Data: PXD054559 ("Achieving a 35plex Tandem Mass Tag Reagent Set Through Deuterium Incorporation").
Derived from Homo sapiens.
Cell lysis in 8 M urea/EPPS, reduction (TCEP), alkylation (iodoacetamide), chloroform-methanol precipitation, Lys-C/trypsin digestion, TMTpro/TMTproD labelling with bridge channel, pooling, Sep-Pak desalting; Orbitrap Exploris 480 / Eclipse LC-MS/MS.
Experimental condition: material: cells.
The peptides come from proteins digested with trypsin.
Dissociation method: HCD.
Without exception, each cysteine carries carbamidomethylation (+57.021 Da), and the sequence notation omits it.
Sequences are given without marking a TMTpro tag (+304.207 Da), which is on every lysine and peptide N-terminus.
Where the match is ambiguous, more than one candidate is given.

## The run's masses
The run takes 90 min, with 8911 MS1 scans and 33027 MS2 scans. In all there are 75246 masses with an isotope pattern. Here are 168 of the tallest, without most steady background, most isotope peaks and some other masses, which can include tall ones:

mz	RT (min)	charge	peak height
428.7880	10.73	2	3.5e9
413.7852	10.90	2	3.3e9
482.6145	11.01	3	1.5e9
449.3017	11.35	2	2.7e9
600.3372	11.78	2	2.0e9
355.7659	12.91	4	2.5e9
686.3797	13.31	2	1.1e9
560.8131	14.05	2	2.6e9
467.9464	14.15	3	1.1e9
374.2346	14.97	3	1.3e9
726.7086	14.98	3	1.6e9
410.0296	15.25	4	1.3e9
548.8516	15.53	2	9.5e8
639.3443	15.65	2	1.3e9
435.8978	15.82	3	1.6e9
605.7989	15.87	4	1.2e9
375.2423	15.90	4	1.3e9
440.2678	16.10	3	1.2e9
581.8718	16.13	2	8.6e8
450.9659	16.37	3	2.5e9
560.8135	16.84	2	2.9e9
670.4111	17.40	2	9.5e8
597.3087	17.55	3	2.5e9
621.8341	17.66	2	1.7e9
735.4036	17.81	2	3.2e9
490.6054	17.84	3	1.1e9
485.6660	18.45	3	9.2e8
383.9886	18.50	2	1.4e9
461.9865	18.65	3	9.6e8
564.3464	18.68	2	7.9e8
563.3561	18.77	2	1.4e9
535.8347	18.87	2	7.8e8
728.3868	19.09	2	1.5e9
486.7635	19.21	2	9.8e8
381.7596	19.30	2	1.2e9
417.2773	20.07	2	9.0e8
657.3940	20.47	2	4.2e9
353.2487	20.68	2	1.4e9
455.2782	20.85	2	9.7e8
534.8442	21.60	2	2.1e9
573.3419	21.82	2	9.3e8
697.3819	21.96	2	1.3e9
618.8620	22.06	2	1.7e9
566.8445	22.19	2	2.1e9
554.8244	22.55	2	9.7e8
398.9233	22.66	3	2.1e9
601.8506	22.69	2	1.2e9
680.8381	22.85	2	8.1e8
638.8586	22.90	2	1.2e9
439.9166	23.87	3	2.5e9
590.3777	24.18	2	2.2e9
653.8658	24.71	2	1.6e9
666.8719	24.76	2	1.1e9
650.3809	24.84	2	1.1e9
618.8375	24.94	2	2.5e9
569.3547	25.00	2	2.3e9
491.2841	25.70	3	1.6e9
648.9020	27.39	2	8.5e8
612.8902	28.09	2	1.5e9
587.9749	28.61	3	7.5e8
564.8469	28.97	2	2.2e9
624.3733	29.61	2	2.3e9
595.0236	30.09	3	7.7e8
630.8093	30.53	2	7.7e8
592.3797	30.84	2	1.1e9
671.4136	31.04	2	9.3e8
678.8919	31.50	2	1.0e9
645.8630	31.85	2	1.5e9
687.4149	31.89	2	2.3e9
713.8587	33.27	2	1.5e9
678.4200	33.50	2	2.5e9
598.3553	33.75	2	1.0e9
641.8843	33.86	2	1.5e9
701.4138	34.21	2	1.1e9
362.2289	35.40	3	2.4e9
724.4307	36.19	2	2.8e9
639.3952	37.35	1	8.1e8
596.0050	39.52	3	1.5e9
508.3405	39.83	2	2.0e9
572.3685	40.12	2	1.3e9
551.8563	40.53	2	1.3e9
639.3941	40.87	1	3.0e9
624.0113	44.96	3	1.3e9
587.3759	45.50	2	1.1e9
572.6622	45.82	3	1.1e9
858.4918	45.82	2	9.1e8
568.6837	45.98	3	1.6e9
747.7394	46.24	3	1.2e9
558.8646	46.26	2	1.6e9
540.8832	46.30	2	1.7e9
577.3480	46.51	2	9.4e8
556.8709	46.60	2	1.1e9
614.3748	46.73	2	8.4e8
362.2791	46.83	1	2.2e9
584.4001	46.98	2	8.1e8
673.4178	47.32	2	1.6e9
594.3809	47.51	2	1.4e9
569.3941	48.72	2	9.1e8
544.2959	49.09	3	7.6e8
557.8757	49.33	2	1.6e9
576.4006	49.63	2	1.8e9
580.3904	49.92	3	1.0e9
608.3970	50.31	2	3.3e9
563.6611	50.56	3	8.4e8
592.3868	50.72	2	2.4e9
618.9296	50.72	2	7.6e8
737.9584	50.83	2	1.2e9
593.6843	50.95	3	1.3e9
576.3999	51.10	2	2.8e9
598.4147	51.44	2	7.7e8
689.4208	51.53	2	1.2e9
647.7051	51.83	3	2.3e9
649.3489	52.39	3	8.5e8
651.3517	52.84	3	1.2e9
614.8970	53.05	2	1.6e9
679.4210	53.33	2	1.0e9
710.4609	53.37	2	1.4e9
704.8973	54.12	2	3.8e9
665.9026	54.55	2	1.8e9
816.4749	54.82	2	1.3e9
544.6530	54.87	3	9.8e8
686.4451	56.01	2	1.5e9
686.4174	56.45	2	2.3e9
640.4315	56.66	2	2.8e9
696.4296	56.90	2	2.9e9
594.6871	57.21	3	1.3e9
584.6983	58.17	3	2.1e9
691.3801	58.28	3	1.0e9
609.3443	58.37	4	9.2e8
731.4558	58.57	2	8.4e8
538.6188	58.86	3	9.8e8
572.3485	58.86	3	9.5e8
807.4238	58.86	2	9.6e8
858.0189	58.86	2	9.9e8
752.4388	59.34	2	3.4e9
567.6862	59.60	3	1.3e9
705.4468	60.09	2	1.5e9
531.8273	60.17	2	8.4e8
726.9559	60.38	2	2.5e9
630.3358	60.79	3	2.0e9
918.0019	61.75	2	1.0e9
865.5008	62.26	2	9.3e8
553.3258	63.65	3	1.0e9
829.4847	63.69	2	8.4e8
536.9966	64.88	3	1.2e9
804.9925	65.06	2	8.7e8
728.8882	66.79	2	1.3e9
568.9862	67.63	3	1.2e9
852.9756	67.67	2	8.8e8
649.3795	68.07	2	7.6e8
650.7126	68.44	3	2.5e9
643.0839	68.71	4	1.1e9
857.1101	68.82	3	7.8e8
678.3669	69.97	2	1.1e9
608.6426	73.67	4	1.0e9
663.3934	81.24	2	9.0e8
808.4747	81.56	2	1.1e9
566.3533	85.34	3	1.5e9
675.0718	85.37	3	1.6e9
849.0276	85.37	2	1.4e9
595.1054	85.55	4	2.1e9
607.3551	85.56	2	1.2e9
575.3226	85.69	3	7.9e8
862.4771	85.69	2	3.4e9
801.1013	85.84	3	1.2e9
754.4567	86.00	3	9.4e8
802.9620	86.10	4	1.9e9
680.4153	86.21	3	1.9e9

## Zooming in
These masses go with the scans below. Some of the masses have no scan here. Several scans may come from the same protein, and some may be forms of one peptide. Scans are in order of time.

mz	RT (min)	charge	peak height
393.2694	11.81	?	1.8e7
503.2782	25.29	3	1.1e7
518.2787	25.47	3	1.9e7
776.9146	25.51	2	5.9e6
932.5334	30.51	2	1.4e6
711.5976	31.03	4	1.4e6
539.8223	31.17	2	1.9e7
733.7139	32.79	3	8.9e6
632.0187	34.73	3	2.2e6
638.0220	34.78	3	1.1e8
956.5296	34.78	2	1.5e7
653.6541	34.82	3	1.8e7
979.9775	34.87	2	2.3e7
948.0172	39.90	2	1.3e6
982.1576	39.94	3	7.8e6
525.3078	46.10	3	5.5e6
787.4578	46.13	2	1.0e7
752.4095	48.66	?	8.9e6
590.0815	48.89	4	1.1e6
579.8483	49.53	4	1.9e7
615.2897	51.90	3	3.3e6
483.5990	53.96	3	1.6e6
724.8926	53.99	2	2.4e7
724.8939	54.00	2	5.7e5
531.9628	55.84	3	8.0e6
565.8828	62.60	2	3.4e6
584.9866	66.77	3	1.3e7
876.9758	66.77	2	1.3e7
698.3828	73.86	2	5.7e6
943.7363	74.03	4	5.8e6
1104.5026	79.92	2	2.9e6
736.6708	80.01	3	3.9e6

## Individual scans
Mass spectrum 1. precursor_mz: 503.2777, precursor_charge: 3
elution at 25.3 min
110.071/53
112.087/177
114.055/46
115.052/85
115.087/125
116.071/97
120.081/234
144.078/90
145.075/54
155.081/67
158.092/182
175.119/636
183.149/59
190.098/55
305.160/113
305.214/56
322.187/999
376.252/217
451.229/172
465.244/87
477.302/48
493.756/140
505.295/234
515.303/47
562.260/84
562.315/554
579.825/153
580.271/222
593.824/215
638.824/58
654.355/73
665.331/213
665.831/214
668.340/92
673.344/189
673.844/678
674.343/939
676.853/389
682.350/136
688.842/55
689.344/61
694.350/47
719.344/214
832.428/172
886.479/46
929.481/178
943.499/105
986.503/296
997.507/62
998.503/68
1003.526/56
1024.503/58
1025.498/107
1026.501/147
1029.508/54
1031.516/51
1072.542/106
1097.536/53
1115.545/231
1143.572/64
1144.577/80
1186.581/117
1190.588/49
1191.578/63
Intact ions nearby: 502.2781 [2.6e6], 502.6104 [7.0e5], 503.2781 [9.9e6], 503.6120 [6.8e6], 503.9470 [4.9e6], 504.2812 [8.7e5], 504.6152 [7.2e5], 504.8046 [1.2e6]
Possible sequences: {"AEGPLREEFR": 0.99}
Source protein: Tyrosine-protein kinase transmembrane receptor ROR2 (ROR2, Q01974)
Fragment annotation: y1+ 175.119, y2+ 322.187, y3+ 451.229, y4+ 580.271, y8+ 1003.526, b1+ 376.252, b2+ 505.295, b3+ 562.315, b8++ 593.824, y1-NH3+ 158.092, y2-NH3+ 305.160, y4-H2O+ 562.260, y5-NH3+ 719.344, y6-NH3+ 832.428, y7-NH3+ 929.481, y7-NH3++ 465.244, y8-NH3+ 986.503, y8-NH3++ 493.756, y9-NH3+ 1115.545, a2+ 477.302, int GP 155.081, R-NH3 immonium 112.087, F immonium 120.081, whole tag 305.214

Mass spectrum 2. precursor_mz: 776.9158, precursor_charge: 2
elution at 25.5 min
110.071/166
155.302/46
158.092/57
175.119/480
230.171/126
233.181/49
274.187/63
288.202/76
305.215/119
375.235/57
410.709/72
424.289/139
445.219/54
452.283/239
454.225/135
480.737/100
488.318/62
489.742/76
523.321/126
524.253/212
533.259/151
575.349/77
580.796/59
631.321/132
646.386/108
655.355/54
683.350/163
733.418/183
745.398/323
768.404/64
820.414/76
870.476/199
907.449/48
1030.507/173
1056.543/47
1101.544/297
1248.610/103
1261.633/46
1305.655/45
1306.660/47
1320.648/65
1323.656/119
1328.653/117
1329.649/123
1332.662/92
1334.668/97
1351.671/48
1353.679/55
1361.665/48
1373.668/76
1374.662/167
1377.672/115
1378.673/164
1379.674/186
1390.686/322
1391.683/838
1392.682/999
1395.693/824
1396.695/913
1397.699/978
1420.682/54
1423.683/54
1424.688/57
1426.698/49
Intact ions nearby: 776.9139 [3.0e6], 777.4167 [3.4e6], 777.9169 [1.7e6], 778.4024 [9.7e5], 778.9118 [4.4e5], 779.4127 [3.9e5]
Possible sequences: {"FACHSASLTVR": 0.99}
Source protein: Non-POU domain-containing octamer-binding protein (NONO, Q15233)
Fragment annotation: y1+ 175.119, y2+ 274.187, y3+ 375.235, y4+ 488.318, y5+ 575.349, y6+ 646.386, y7+ 733.418, y8+ 870.476, y9+ 1030.507, y10+ 1101.544, b1+ 452.283, b2+ 523.321, b3+ 683.350, b4+ 820.414, b5+ 907.449, b5++ 454.225, b6++ 489.742, b7++ 533.259, y1-NH3+ 158.092, b5-H2O++ 445.219, b6-H2O++ 480.737, b7-H2O++ 524.253, b8-H2O++ 580.796, b9-H2O+ 1261.633, b9-H2O++ 631.321, a1+ 424.289, a3+ 655.355, p-NH3++ 768.404, H immonium 110.071, whole tag 305.215

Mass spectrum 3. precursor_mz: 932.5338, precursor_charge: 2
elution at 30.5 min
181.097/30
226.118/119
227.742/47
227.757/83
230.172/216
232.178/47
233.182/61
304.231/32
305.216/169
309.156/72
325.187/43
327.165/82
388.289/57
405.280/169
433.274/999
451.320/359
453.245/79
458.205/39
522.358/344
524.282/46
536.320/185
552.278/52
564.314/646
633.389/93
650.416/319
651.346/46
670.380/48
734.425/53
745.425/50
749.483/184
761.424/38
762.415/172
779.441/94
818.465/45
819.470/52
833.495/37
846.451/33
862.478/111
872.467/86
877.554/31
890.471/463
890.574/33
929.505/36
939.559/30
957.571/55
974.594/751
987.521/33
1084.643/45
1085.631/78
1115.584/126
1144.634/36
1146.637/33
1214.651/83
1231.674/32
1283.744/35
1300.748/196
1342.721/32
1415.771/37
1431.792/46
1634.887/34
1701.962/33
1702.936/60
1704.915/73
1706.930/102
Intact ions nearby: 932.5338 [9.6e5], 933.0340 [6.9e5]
Possible sequences: {"QMPTQPQVQAK": 0.99}
Source protein: Histone acetyltransferase p300 (EP300, Q09472)
Fragment annotation: y1+ 451.320, y2+ 522.358, y3+ 650.416, y4+ 749.483, y6+ 974.594, y9+ 1300.748, y10+ 1431.792, b1+ 433.274, b2+ 564.314, b4+ 762.415, b5+ 890.471, b6+ 987.521, b7+ 1115.584, b8+ 1214.651, b9+ 1342.721, y3-NH3+ 633.389, y6-NH3+ 957.571, y7-NH3+ 1085.631, b5-H2O+ 872.467, a1+ 405.280, a2+ 536.320, a5+ 862.478, int QP 226.118, int PTQ-H2O 309.156, int PQV 325.187, int PTQ 327.165, int QPQV 453.245, int MPTQ 458.205, int PQVQA 524.282, int PTQPQ 552.278, int PTQPQV 651.346, whole tag 305.216

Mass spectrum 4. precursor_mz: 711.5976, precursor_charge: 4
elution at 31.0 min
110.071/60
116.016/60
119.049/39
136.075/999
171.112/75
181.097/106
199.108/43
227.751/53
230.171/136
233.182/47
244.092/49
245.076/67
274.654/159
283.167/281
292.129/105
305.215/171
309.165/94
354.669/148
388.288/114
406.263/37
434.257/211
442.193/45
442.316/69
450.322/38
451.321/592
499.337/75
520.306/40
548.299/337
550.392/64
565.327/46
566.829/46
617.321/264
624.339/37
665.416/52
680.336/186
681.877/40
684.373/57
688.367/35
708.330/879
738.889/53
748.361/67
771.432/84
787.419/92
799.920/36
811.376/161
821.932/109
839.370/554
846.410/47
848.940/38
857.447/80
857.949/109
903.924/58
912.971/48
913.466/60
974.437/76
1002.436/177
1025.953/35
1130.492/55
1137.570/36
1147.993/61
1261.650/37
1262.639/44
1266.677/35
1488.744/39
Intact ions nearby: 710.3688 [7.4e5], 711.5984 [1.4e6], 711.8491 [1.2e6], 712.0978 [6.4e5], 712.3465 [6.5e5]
Possible sequences: {"VGGGGTAGGDRWEGEDEDEDVK": 0.60, "another sequence or form": 0.40}
Source protein: Eukaryotic translation initiation factor 3 subunit J (EIF3J, O75822), if the peptide is right
Fragment annotation: y1+ 451.321, y2+ 550.392, y3+ 665.416, b12++ 688.367, whole tag 305.215

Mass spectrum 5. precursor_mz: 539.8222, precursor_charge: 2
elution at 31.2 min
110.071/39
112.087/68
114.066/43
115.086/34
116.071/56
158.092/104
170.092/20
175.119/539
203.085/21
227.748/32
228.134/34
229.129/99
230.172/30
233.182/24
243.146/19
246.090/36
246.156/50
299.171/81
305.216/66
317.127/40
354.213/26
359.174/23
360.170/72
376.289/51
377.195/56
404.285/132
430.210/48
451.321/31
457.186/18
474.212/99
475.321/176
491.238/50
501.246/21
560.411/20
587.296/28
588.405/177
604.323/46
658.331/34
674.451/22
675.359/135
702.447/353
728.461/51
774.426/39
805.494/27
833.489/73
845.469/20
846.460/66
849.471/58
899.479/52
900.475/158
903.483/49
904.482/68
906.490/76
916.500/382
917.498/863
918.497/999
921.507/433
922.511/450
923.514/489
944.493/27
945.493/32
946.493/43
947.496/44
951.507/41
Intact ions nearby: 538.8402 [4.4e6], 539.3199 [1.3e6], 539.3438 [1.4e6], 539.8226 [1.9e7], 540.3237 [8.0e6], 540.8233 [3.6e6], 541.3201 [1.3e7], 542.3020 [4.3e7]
Possible sequences: {"VALNMAR": 0.99}
Source protein: Lymphokine-activated killer T-cell-originated protein kinase (PBK, Q96KB5)
Fragment annotation: y1+ 175.119, y2+ 246.156, y3+ 377.195, y4+ 491.238, y5+ 604.323, y6+ 675.359, b1+ 404.285, b2+ 475.321, b3+ 588.405, b4+ 702.447, b5+ 833.489, y1-NH3+ 158.092, y2-NH3+ 229.129, y3-NH3+ 360.170, y4-NH3+ 474.212, y5-NH3+ 587.296, y6-NH3+ 658.331, a1+ 376.289, a3+ 560.411, a4+ 674.451, a5+ 805.494, int ALN 299.171, int NMA 317.127, int LNM 359.174, int ALNM 430.210, R-NH3 immonium 112.087, whole tag 305.216

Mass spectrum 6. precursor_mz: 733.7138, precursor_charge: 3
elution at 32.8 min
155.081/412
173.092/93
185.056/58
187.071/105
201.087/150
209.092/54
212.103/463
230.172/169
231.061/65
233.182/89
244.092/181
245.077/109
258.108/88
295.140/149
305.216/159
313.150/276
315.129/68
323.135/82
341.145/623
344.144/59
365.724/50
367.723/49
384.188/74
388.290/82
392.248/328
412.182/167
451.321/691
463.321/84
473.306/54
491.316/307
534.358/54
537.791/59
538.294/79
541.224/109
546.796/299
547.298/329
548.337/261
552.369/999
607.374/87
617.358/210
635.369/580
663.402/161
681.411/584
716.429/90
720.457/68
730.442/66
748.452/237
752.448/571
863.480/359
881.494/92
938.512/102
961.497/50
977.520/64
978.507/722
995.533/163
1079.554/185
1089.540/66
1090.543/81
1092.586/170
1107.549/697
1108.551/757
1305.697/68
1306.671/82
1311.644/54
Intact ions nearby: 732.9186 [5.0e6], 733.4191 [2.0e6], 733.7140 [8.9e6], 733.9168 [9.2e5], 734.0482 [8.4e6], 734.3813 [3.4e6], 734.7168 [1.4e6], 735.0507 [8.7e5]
Possible sequences: {"SVGSLDDEPGGEAETK": 0.99}
Source protein: Elongation factor Ts, mitochondrial (TSFM, P43897)
Fragment annotation: y1+ 451.321, y2+ 552.369, y3+ 681.411, y4+ 752.448, y5+ 881.494, y6+ 938.512, y7+ 995.533, y8+ 1092.586, y8++ 546.796, b1+ 392.248, b2+ 491.316, b3+ 548.337, b4+ 635.369, b5+ 748.452, b6+ 863.480, b7+ 978.507, b8+ 1107.549, y2-H2O+ 534.358, y3-H2O+ 663.402, y4-H2O++ 367.723, y7-H2O+ 977.520, y8-H2O++ 537.791, b2-H2O+ 473.306, b4-H2O+ 617.358, b5-H2O+ 730.442, b8-H2O+ 1089.540, a2+ 463.321, a4+ 607.374, a5+ 720.457, a8+ 1079.554, int PG 155.081, int EA-CO 173.092, int GE 187.071, int EA 201.087, int PGG 212.103, int DD 231.061, int GGE 244.092, int DE 245.077, int GEA 258.108, int GGEA 315.129, int EPGG 341.145, int LDD 344.144, int PGGEA 412.182, int PGGEAE 541.224, whole tag 305.216, y8-H2O++ M+1 538.294, y8++ M+1 547.298, b8-H2O+ M+1 1090.543, b8+ M+1 1108.551

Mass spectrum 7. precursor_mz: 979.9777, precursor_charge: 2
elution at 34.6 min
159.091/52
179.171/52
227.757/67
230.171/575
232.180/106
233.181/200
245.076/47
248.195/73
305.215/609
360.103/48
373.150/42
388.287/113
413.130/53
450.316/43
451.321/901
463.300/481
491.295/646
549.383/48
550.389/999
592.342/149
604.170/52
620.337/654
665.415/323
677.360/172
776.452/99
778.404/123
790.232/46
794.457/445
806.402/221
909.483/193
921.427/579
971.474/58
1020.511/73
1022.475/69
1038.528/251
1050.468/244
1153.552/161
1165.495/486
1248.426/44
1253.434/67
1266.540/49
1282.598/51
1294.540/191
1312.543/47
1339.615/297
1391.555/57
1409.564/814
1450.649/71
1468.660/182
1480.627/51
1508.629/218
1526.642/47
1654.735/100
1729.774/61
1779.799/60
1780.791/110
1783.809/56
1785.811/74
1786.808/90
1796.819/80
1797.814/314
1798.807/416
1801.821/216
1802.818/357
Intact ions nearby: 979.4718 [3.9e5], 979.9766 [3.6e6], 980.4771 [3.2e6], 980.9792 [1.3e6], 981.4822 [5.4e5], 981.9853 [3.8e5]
Possible sequences: {"WEGEDEDEDVK": 0.99}
Source protein: Eukaryotic translation initiation factor 3 subunit J (EIF3J, O75822)
Fragment annotation: y1+ 451.321, y2+ 550.389, y3+ 665.415, y4+ 794.457, y5+ 909.483, y6+ 1038.528, y7+ 1153.552, y8+ 1282.598, y9+ 1339.615, y10+ 1468.660, b1+ 491.295, b2+ 620.337, b3+ 677.360, b4+ 806.402, b5+ 921.427, b6+ 1050.468, b7+ 1165.495, b8+ 1294.540, b9+ 1409.564, b10+ 1508.629, y4-H2O+ 776.452, y6-H2O+ 1020.511, y10-H2O+ 1450.649, b9-H2O+ 1391.555, a1+ 463.300, a2+ 592.342, a4+ 778.404, a6+ 1022.475, a8+ 1266.540, int ED 245.076, int DED 360.103, W immonium 159.091, whole tag 305.215

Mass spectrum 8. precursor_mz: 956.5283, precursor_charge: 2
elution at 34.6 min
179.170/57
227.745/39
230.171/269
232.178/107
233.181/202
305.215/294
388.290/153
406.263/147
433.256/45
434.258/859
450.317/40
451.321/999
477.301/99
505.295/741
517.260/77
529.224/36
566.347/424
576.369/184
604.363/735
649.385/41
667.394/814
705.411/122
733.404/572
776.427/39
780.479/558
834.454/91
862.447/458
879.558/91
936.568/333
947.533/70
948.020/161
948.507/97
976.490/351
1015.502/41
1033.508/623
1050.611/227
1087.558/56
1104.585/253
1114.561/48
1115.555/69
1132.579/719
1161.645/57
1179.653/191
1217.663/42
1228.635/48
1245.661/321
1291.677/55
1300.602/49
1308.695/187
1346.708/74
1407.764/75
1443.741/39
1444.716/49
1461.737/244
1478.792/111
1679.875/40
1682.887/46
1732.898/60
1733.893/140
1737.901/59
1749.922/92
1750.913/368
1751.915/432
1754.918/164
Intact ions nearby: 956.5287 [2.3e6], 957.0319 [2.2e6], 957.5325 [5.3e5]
Possible sequences: {"EAVEENGVITDK": 0.99}
Source protein: Lymphokine-activated killer T-cell-originated protein kinase (PBK, Q96KB5)
Fragment annotation: y1+ 451.321, y2+ 566.347, y3+ 667.394, y4+ 780.479, y6+ 936.568, y7+ 1050.611, y8+ 1179.653, y9+ 1308.695, y10+ 1407.764, y11+ 1478.792, b1+ 434.258, b2+ 505.295, b3+ 604.363, b4+ 733.404, b5+ 862.447, b6+ 976.490, b7+ 1033.508, b8+ 1132.579, b9+ 1245.661, b10+ 1346.708, b11+ 1461.737, y3-H2O+ 649.385, y8-H2O+ 1161.645, y9-NH3+ 1291.677, b7-H2O+ 1015.502, b8-H2O+ 1114.561, b8-NH3+ 1115.555, b9-NH3+ 1228.635, b11-H2O+ 1443.741, b11-NH3+ 1444.716, a1+ 406.263, a2+ 477.301, a3+ 576.369, a4+ 705.411, a5+ 834.454, a8+ 1104.585, a9+ 1217.663, p-H2O++ 947.533, p-NH3++ 948.020, whole tag 305.215

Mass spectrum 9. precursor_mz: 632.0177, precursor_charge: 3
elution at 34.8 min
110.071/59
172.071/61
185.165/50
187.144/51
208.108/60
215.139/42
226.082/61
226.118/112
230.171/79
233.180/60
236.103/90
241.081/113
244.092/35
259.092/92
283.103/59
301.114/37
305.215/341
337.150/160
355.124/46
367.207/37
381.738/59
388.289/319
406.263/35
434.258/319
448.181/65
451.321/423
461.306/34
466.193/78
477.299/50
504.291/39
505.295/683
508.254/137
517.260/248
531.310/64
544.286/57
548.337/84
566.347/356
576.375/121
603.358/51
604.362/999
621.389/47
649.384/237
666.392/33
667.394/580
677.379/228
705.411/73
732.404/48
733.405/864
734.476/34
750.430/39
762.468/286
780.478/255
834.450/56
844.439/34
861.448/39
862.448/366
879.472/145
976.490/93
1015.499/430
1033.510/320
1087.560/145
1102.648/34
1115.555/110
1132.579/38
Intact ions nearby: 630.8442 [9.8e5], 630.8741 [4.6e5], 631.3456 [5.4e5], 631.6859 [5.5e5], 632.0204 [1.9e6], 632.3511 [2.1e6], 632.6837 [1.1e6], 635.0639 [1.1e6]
Relative to scan 8, the neutral mass is about 18.01 Da lighter. Recurring here: that scan's b3+, b4+, b5+, b6+, b7+, b8+, y1+ and y2+. Shifted by that mass: that scan's y3+ to 649.384, y4+ to 762.468.
Possible sequences: {"EAVEENGVIT(-h2o)DK": 0.60, "another sequence or form": 0.40}
Source protein: Lymphokine-activated killer T-cell-originated protein kinase (PBK, Q96KB5), if the peptide is right
Fragment annotation: y1+ 451.321, y2+ 566.347, y3+ 649.384, y4+ 762.468, y4++ 381.738, b1+ 434.258, b2+ 505.295, b3+ 604.362, b4+ 733.405, b5+ 862.448, b6+ 976.490, b7+ 1033.510, b8+ 1132.579, y2-H2O+ 548.337, b5-H2O+ 844.439, b7-H2O+ 1015.499, b8-NH3+ 1115.555, a1+ 406.263, a2+ 477.299, a4+ 705.411, a5+ 834.450, int NG 172.071, int EN-H2O 226.082, int EE-H2O 241.081, int EN 244.092, int EE 259.092, int ENG-H2O 283.103, int ENG 301.114, whole tag 305.215

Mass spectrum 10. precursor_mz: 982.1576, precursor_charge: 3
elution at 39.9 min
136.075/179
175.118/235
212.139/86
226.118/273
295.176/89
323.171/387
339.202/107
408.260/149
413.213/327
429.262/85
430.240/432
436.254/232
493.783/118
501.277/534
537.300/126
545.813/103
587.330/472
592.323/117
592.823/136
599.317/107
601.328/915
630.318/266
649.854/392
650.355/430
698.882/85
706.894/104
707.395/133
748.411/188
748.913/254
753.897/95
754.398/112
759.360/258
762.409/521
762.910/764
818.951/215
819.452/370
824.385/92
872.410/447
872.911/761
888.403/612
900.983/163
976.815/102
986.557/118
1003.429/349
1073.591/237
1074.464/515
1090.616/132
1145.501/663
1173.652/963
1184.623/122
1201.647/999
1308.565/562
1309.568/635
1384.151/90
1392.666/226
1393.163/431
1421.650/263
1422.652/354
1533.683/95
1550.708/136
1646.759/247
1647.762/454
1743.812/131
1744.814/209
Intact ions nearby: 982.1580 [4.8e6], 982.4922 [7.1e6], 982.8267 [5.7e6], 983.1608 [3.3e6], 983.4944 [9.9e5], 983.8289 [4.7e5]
Possible sequences: {"IRGPEESQPPQLYAADEEEAPGTR": 0.99}
Source protein: Exosome complex component MTR3 (EXOSC6, Q5RKV6)
Fragment annotation: y1+ 175.118, y4+ 430.240, y5+ 501.277, y6+ 630.318, y7+ 759.360, y8+ 888.403, y9+ 1003.429, y10+ 1074.464, y11+ 1145.501, y12+ 1308.565, y13+ 1421.650, y15+ 1646.759, y16+ 1743.812, y16++ 872.410, b5++ 429.262, b6+ 986.557, b6++ 493.783, b7+ 1073.591, b7++ 537.300, b8+ 1201.647, b8++ 601.328, b9++ 649.854, b11++ 762.409, b12++ 818.951, y4-NH3+ 413.213, b8-NH3+ 1184.623, b8-H2O++ 592.323, b11-NH3++ 753.897, a8+ 1173.652, int QP 226.118, int QPP 323.171, int PQL 339.202, int PPQL 436.254, int PPQLY 599.317, Y immonium 136.075, b8-H2O++ M+1 592.823, b9++ M+1 650.355, b11-NH3++ M+1 754.398, b11++ M+1 762.910, b12++ M+1 819.452, y16++ M+1 872.911, y12+ M+1 1309.568, y13+ M+1 1422.652, y15+ M+1 1647.762, y16+ M+1 1744.814

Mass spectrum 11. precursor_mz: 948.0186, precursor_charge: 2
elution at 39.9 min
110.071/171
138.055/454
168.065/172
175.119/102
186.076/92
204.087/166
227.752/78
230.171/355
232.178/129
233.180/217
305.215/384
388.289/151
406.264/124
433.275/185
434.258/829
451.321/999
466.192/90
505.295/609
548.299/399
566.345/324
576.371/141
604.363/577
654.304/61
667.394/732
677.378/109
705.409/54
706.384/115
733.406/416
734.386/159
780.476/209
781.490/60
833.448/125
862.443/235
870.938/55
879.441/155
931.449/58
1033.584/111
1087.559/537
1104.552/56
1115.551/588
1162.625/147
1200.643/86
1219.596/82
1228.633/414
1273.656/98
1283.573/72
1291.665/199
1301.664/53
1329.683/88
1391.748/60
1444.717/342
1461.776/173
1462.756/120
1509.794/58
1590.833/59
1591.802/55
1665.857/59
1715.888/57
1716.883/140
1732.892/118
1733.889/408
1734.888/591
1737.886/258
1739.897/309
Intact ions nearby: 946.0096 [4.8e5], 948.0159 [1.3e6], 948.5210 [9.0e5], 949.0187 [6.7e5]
Compared with scan 8, the neutral mass is about 17.02 Da lighter. The peaks in common include that scan's b2+, b3+, b4+, b5+, y1+, y2+, y3+ and y4+. Shifted by that mass: scan 8's b8+ to 1115.551, b9+ to 1228.633, b10+ to 1329.683, b11+ to 1444.717, y7+ to 1033.584.
Possible sequences: {"EAVEEN(-nh3)GVITDK": 0.70, "another sequence or form": 0.30}
Source protein: Lymphokine-activated killer T-cell-originated protein kinase (PBK, Q96KB5), if the peptide is right
Fragment annotation: y1+ 451.321, y2+ 566.345, y3+ 667.394, y4+ 780.476, y7+ 1033.584, y8+ 1162.625, y9+ 1291.665, y11+ 1461.776, b1+ 434.258, b2+ 505.295, b3+ 604.363, b4+ 733.406, b5+ 862.443, b8+ 1115.551, b9+ 1228.633, b10+ 1329.683, b11+ 1444.717, y9-H2O+ 1273.656, a1+ 406.264, a3+ 576.371, a4+ 705.409, a8+ 1087.559, a9+ 1200.643, whole tag 305.215

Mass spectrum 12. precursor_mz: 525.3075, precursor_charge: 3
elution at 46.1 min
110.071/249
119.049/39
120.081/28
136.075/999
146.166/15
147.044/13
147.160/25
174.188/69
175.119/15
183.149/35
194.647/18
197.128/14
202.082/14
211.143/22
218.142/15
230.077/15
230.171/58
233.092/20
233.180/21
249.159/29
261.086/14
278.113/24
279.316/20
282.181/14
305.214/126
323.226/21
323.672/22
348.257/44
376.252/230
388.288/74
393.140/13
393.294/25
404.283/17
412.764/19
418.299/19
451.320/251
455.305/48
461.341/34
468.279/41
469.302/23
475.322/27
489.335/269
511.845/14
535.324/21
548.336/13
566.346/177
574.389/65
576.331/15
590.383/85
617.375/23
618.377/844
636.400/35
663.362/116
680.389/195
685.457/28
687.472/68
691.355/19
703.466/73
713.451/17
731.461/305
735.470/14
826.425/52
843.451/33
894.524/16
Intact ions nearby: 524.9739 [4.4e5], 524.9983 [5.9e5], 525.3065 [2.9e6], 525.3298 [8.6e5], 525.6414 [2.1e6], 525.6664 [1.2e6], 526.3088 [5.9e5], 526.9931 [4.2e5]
Possible sequences: {"AIELYNDK": 0.99}
Source protein: Ubiquitin thioesterase otulin (OTULIN, Q96BN8)
Fragment annotation: y1+ 451.320, y2+ 566.346, y3+ 680.389, y4+ 843.451, b1+ 376.252, b2+ 489.335, b3+ 618.377, b4+ 731.461, b5+ 894.524, y2-H2O+ 548.336, y3-NH3+ 663.362, y4-NH3+ 826.425, b4-H2O+ 713.451, a1+ 348.257, a2+ 461.341, a3+ 590.383, a4+ 703.466, int ND-CO 202.082, int ND 230.077, int YN 278.113, int YND 393.140, Y immonium 136.075, whole tag 305.214

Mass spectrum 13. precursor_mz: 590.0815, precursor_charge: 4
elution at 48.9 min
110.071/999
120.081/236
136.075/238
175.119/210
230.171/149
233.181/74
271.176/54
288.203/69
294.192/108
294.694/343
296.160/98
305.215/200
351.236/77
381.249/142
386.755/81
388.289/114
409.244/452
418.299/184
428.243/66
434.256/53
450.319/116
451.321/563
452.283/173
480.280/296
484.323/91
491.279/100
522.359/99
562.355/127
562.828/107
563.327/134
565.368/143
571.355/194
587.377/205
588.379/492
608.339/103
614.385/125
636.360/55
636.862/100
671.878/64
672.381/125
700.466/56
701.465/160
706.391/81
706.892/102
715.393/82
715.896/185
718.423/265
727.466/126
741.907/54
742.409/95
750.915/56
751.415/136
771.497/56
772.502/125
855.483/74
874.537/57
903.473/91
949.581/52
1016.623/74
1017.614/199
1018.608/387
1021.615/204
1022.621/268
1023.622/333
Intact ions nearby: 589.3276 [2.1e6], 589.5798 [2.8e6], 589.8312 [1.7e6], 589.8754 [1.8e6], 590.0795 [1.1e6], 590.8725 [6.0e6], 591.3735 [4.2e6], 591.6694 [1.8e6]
Possible sequences: {"EKEEFASAHFSPVLR with an M+2 precursor": 0.99}
Source protein: Telomere length regulation protein TEL2 homolog (TELO2, Q9Y4R8)
Fragment annotation: y1+ 175.119, y2+ 288.203, y4+ 484.323, y5+ 571.355, y6+ 718.423, y7+ 855.483, y7++ 428.243, b1+ 434.256, b4++ 562.828, b5++ 636.360, b6++ 671.878, b7++ 715.393, b8++ 750.915, y2-NH3+ 271.176, b7-H2O++ 706.391, b8-H2O++ 741.907, H immonium 110.071, F immonium 120.081, whole tag 305.215, b4++ M+1 563.327, b5++ M+1 636.862, b6++ M+1 672.381, b7-H2O++ M+1 706.892, b7++ M+1 715.896, b8-H2O++ M+1 742.409, b8++ M+1 751.415

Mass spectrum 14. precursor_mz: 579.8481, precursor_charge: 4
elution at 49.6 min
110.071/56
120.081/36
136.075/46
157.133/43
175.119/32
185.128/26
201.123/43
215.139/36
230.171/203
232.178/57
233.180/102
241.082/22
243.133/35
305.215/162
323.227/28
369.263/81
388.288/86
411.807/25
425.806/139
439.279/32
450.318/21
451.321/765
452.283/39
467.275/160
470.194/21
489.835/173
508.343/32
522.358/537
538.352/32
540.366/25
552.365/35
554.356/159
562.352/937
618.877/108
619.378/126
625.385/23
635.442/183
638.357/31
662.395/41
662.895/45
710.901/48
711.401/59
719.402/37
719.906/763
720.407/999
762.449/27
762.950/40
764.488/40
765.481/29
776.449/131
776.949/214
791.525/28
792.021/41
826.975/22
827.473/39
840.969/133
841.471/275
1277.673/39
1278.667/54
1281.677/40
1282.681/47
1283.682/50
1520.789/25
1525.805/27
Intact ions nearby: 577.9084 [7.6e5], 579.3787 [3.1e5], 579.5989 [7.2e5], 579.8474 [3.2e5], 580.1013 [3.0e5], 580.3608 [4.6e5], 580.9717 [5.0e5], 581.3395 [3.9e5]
Possible sequences: {"KLQEESDLELAK with an M+1 precursor": 0.99}
Source protein: Eukaryotic translation initiation factor 3 subunit J (EIF3J, O75822)
Fragment annotation: y1+ 451.321, y2+ 522.358, y3+ 635.442, y4+ 764.488, b1++ 369.263, b2++ 425.806, b3++ 489.835, b4++ 554.356, b5++ 618.877, b6++ 662.395, b7++ 719.906, b8++ 776.449, b9++ 840.969, b7-H2O++ 710.901, int LA-CO 157.133, int LA 185.128, int LE-CO 215.139, int LE 243.133, whole tag 305.215, b5++ M+1 619.378, b6++ M+1 662.895, b7-H2O++ M+1 711.401, b7++ M+1 720.407, b8++ M+1 776.949, b9++ M+1 841.471

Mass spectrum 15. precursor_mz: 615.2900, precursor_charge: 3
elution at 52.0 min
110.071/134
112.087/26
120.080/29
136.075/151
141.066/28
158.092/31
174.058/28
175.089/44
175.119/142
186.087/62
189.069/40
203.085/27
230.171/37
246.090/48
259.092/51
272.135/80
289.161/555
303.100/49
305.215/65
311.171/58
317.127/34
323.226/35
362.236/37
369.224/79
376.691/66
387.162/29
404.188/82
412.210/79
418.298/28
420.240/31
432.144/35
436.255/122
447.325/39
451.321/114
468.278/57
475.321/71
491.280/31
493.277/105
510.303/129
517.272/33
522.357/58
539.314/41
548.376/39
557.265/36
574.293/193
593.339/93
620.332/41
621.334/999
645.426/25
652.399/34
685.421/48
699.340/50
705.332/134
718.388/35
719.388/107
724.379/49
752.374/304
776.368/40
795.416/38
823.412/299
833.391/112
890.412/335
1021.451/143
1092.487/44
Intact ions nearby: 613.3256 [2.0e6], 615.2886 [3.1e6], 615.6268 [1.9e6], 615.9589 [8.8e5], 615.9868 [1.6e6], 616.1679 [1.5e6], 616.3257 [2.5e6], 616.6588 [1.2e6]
Possible sequences: {"MGQMAMGGAMGIN(deam)NR": 0.99}
Source protein: Non-POU domain-containing octamer-binding protein (NONO, Q15233)
Fragment annotation: y1+ 175.119, y2+ 289.161, y3+ 404.188, y4+ 517.272, y5+ 574.293, y6+ 705.332, y7+ 776.368, y8+ 833.391, y9+ 890.412, y10+ 1021.451, y11+ 1092.487, b1+ 436.255, b2+ 493.277, b3+ 621.334, b4+ 752.374, b5+ 823.412, y1-NH3+ 158.092, y2-NH3+ 272.135, y3-NH3+ 387.162, y5-NH3+ 557.265, a3+ 593.339, a4+ 724.379, a5+ 795.416, int MA-CO 175.089, int GQ 186.087, int MG 189.069, int MA 203.085, int MGG 246.090, int GQM 317.127, R-NH3 immonium 112.087, whole tag 305.215

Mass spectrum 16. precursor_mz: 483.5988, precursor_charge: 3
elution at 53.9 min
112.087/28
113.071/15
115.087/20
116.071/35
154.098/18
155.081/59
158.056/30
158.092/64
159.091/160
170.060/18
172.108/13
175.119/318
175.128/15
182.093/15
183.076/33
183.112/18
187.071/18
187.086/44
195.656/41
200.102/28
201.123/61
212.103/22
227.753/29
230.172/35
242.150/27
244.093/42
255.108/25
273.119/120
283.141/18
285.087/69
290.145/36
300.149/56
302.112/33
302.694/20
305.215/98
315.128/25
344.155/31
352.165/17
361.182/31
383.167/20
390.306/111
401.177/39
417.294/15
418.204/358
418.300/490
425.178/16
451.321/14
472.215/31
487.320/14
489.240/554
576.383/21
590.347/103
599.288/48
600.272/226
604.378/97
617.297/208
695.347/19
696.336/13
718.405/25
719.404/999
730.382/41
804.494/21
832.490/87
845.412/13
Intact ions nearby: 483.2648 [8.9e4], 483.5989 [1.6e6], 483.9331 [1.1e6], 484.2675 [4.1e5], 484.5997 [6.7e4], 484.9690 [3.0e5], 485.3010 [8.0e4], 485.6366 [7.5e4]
Possible sequences: {"IWDLQAGADR": 0.99}
Source protein: Coronin-7 (CORO7, P57737)
Fragment annotation: y1+ 175.119, y2+ 290.145, y3+ 361.182, y4+ 418.204, y5+ 489.240, y6+ 617.297, y7+ 730.382, y8+ 845.412, b1+ 418.300, b2+ 604.378, b3+ 719.404, b4+ 832.490, y1-NH3+ 158.092, y2-NH3+ 273.119, y3-NH3+ 344.155, y4-NH3+ 401.177, y5-NH3+ 472.215, y6-H2O+ 599.288, y6-NH3+ 600.272, y6-H2O++ 300.149, a1+ 390.306, a2+ 576.383, a4+ 804.494, int QA-CO 172.108, int AD 187.071, int QA 200.102, int LQ 242.150, int GAD 244.093, int WD 302.112, int AGAD 315.128, R-NH3 immonium 112.087, W immonium 159.091, whole tag 305.215

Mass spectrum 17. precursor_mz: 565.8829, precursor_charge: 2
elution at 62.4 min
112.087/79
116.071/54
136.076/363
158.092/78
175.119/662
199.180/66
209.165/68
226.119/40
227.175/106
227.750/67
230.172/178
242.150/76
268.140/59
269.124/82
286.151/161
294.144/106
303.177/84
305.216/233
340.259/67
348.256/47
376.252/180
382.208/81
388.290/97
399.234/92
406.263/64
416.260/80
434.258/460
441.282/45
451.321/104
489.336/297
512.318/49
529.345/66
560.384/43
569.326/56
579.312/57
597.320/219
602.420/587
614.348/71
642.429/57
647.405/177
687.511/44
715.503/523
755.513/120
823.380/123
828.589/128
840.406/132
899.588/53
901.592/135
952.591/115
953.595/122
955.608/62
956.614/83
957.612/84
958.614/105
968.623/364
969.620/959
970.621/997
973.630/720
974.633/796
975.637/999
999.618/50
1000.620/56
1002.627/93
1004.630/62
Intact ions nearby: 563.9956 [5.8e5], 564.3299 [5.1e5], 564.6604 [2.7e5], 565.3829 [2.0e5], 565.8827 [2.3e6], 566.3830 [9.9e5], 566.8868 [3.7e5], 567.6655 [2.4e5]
Possible sequences: {"ALLLLQR": 0.99}
Source protein: Telomere length regulation protein TEL2 homolog (TELO2, Q9Y4R8)
Fragment annotation: y1+ 175.119, y2+ 303.177, y3+ 416.260, y4+ 529.345, y5+ 642.429, y6+ 755.513, b1+ 376.252, b2+ 489.336, b3+ 602.420, b4+ 715.503, b5+ 828.589, y1-NH3+ 158.092, y2-NH3+ 286.151, y3-NH3+ 399.234, y4-NH3+ 512.318, a1+ 348.256, a4+ 687.511, int LLL 340.259, R-NH3 immonium 112.087, whole tag 305.216

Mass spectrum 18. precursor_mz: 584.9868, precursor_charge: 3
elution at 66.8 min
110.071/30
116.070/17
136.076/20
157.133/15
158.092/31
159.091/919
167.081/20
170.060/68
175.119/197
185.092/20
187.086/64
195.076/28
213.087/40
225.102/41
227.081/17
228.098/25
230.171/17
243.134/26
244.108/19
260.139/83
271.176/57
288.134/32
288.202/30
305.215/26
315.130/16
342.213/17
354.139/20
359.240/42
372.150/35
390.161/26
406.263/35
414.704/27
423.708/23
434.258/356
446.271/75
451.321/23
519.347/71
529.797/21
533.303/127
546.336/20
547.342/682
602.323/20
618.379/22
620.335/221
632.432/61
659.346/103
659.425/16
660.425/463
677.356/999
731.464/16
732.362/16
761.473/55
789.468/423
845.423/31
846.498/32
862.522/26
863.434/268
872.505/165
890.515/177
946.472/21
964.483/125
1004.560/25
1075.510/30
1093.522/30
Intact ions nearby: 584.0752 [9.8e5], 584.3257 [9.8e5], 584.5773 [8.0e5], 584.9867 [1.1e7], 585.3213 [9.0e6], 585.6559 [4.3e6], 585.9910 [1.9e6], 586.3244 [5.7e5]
Possible sequences: {"ELLETWGSSSAIR": 0.99}
Source protein: Telomere length regulation protein TEL2 homolog (TELO2, Q9Y4R8)
Fragment annotation: y1+ 175.119, y2+ 288.202, y3+ 359.240, y4+ 446.271, y5+ 533.303, y6+ 620.335, y7+ 677.356, y8+ 863.434, y9+ 964.483, y10+ 1093.522, b1+ 434.258, b2+ 547.342, b3+ 660.425, b4+ 789.468, b5+ 890.515, y1-NH3+ 158.092, y2-NH3+ 271.176, y3-NH3+ 342.213, y6-H2O+ 602.323, y7-H2O+ 659.346, y8-H2O+ 845.423, y8-NH3++ 423.708, y9-H2O+ 946.472, y10-H2O+ 1075.510, b5-H2O+ 872.505, a1+ 406.263, a2+ 519.347, a3+ 632.432, a4+ 761.473, a5+ 862.522, int LE 243.134, int WG 244.108, int TW-CO 260.139, int TW 288.134, W immonium 159.091, whole tag 305.215

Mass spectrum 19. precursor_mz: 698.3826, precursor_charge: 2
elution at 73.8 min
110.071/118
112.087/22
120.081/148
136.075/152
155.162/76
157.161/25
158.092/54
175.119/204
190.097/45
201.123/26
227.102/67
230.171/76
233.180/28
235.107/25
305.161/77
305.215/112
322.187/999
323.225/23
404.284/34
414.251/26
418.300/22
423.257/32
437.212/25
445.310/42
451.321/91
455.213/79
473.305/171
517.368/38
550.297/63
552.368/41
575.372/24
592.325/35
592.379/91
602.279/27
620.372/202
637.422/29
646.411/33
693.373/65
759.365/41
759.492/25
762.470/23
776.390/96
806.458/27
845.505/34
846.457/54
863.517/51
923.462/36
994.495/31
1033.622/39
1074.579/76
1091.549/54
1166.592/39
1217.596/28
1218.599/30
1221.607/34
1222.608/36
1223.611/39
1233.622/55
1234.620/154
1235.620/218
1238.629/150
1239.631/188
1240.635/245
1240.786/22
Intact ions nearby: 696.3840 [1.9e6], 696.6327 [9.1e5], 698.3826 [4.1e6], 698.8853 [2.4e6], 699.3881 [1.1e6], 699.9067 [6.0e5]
Possible sequences: {"PAFPELDFR": 0.99}
Source protein: Nucleotidyltransferase MB21D2 (MB21D2, Q8IYB1)
Fragment annotation: y1+ 175.119, y2+ 322.187, y3+ 437.212, y4+ 550.297, y6+ 776.390, y7+ 923.462, y8+ 994.495, b2+ 473.305, b3+ 620.372, b7+ 1074.579, y1-NH3+ 158.092, y2-NH3+ 305.161, y6-NH3+ 759.365, a2+ 445.310, a3+ 592.379, int PE 227.102, int PELD 455.213, int PELDF 602.279, R-NH3 immonium 112.087, F immonium 120.081, whole tag 305.215

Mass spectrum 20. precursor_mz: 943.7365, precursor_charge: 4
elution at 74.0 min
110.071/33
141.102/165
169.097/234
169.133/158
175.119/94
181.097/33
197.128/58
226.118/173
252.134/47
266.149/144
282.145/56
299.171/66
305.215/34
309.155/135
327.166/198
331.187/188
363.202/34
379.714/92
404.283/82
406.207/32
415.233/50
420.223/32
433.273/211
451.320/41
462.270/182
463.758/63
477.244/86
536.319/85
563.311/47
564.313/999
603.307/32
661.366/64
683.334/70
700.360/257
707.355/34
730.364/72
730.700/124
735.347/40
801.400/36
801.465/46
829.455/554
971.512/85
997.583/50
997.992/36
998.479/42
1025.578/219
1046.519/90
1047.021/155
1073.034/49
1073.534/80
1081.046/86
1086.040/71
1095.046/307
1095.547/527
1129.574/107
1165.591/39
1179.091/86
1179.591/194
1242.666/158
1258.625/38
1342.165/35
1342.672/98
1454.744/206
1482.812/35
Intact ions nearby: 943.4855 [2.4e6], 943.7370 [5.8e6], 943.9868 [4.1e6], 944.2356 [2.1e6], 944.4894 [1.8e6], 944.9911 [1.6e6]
Possible sequences: {"GAMPPAPVPAGTPAPPGPATMM(ox)PDGTLGLTPPTTER": 0.45, "GAMPPAPVPAGTPAPPGPATM(ox)MPDGTLGLTPPTTER": 0.40}
Source protein: Non-POU domain-containing octamer-binding protein (NONO, Q15233)
Fragment annotation for the first candidate: y1+ 175.119, y5+ 603.307, y6+ 700.360, y7+ 801.400, y9+ 971.512, y12+ 1242.666, y14+ 1454.744, b2+ 433.273, b3+ 564.313, b4+ 661.366, b6+ 829.455, b8+ 1025.578, y6-NH3+ 683.334, a3+ 536.319, a6+ 801.465, a8+ 997.583, int PAG 226.118, int PPG 252.134, int PPA 266.149, int PAGT 327.166, int PPAP 363.202, int PAPPG 420.223, int PPAPV 462.270, whole tag 305.215

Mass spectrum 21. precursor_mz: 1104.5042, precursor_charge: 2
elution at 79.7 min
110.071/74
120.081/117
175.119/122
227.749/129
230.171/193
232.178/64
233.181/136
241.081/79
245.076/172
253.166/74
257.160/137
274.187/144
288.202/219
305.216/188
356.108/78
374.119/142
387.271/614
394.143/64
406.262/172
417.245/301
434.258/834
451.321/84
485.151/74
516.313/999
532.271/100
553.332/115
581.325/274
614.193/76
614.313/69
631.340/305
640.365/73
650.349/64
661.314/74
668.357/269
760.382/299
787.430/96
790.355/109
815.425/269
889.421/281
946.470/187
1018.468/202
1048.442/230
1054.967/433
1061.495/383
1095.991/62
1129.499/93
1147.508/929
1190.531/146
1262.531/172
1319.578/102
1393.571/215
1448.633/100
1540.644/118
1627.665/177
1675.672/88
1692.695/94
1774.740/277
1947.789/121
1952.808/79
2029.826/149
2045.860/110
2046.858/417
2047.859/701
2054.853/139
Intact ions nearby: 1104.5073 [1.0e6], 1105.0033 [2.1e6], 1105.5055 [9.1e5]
Possible sequences: {"EFSFMDEEEEDEIRV": 0.99}
Source protein: Cdc42 effector protein 4 (CDC42EP4, Q9H3Q1)
Fragment annotation: y2+ 274.187, y3+ 387.271, y4+ 516.313, y5+ 631.340, y6+ 760.382, y7+ 889.421, y8+ 1018.468, y9+ 1147.508, y10+ 1262.531, y11+ 1393.571, y12+ 1540.644, y13+ 1627.665, y14+ 1774.740, b1+ 434.258, b2+ 581.325, b3+ 668.357, b4+ 815.425, b5+ 946.470, b6+ 1061.495, b7+ 1190.531, b8+ 1319.578, b9+ 1448.633, b11+ 1692.695, y2-NH3+ 257.160, y5-NH3+ 614.313, y9-H2O+ 1129.499, b3-H2O+ 650.349, a1+ 406.262, a2+ 553.332, a3+ 640.365, a4+ 787.430, p-NH3++ 1095.991, int DE 245.076, int DEE-H2O 356.108, int DEE 374.119, int FMD 394.143, F immonium 120.081, whole tag 305.216

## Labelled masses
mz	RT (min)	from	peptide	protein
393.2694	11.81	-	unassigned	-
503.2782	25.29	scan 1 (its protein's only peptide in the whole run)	AEGPLREEFR	ROR2 (rests on one peptide)
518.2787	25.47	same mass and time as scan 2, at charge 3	FACHSASLTVR	NONO
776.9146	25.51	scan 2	FACHSASLTVR	NONO
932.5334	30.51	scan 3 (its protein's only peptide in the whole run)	QMPTQPQVQAK	EP300 (rests on one peptide)
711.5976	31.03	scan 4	VGGGGTAGGDRWEGEDEDEDVK (uncertain)	EIF3J, if the peptide is right
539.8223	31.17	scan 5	VALNMAR	PBK
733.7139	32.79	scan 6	SVGSLDDEPGGEAETK	TSFM
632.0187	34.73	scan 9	EAVEENGVIT(-h2o)DK (uncertain)	PBK, if the peptide is right
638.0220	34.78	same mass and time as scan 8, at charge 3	EAVEENGVITDK	PBK
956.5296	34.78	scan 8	EAVEENGVITDK	PBK
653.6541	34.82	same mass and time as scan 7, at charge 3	WEGEDEDEDVK	EIF3J
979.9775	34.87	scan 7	WEGEDEDEDVK	EIF3J
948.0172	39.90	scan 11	EAVEEN(-nh3)GVITDK (uncertain)	PBK, if the peptide is right
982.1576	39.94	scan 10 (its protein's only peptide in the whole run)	IRGPEESQPPQLYAADEEEAPGTR	EXOSC6 (rests on one peptide)
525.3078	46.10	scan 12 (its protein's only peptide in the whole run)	AIELYNDK	OTULIN (rests on one peptide)
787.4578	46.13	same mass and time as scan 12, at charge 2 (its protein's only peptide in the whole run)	AIELYNDK	OTULIN (rests on one peptide)
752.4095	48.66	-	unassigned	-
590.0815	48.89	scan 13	EKEEFASAHFSPVLR with an M+2 precursor	TELO2
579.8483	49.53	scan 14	KLQEESDLELAK with an M+1 precursor	EIF3J
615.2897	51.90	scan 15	MGQMAMGGAMGIN(deam)NR	NONO
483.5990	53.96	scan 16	IWDLQAGADR	CORO7
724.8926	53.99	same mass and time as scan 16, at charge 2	IWDLQAGADR	CORO7
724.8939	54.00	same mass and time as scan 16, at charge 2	IWDLQAGADR	CORO7
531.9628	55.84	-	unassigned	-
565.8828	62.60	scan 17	ALLLLQR	TELO2
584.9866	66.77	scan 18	ELLETWGSSSAIR	TELO2
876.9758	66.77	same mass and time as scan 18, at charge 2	ELLETWGSSSAIR	TELO2
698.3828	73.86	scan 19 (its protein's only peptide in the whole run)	PAFPELDFR	MB21D2 (rests on one peptide)
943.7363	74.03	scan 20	GAMPPAPVPAGTPAPPGPATMM(ox)PDGTLGLTPPTTER (site uncertain)	NONO
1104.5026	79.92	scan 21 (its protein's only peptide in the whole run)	EFSFMDEEEEDEIRV	CDC42EP4 (rests on one peptide)
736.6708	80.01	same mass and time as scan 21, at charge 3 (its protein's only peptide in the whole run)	EFSFMDEEEEDEIRV	CDC42EP4 (rests on one peptide)

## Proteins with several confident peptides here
- Scans 2, 15 and 20: 3 peptides of Non-POU domain-containing octamer-binding protein (NONO, Q15233). These scans cover residues 143-153 and 384-434 of its 471 residues.
- Scans 5 and 8: 2 peptides of Lymphokine-activated killer T-cell-originated protein kinase (PBK, Q96KB5). These scans cover residues 146-152 and 216-227 of its 322 residues. Scans 9 and 11 may belong here too.
- Scans 7 and 14: 2 peptides of Eukaryotic translation initiation factor 3 subunit J (EIF3J, O75822). These scans cover residues 39-49 and 122-133 of its 258 residues. Scan 4 may belong here too.
- Scans 13, 17 and 18: 3 peptides of Telomere length regulation protein TEL2 homolog (TELO2, Q9Y4R8). These scans cover residues 50-64, 338-350 and 820-826 of its 837 residues.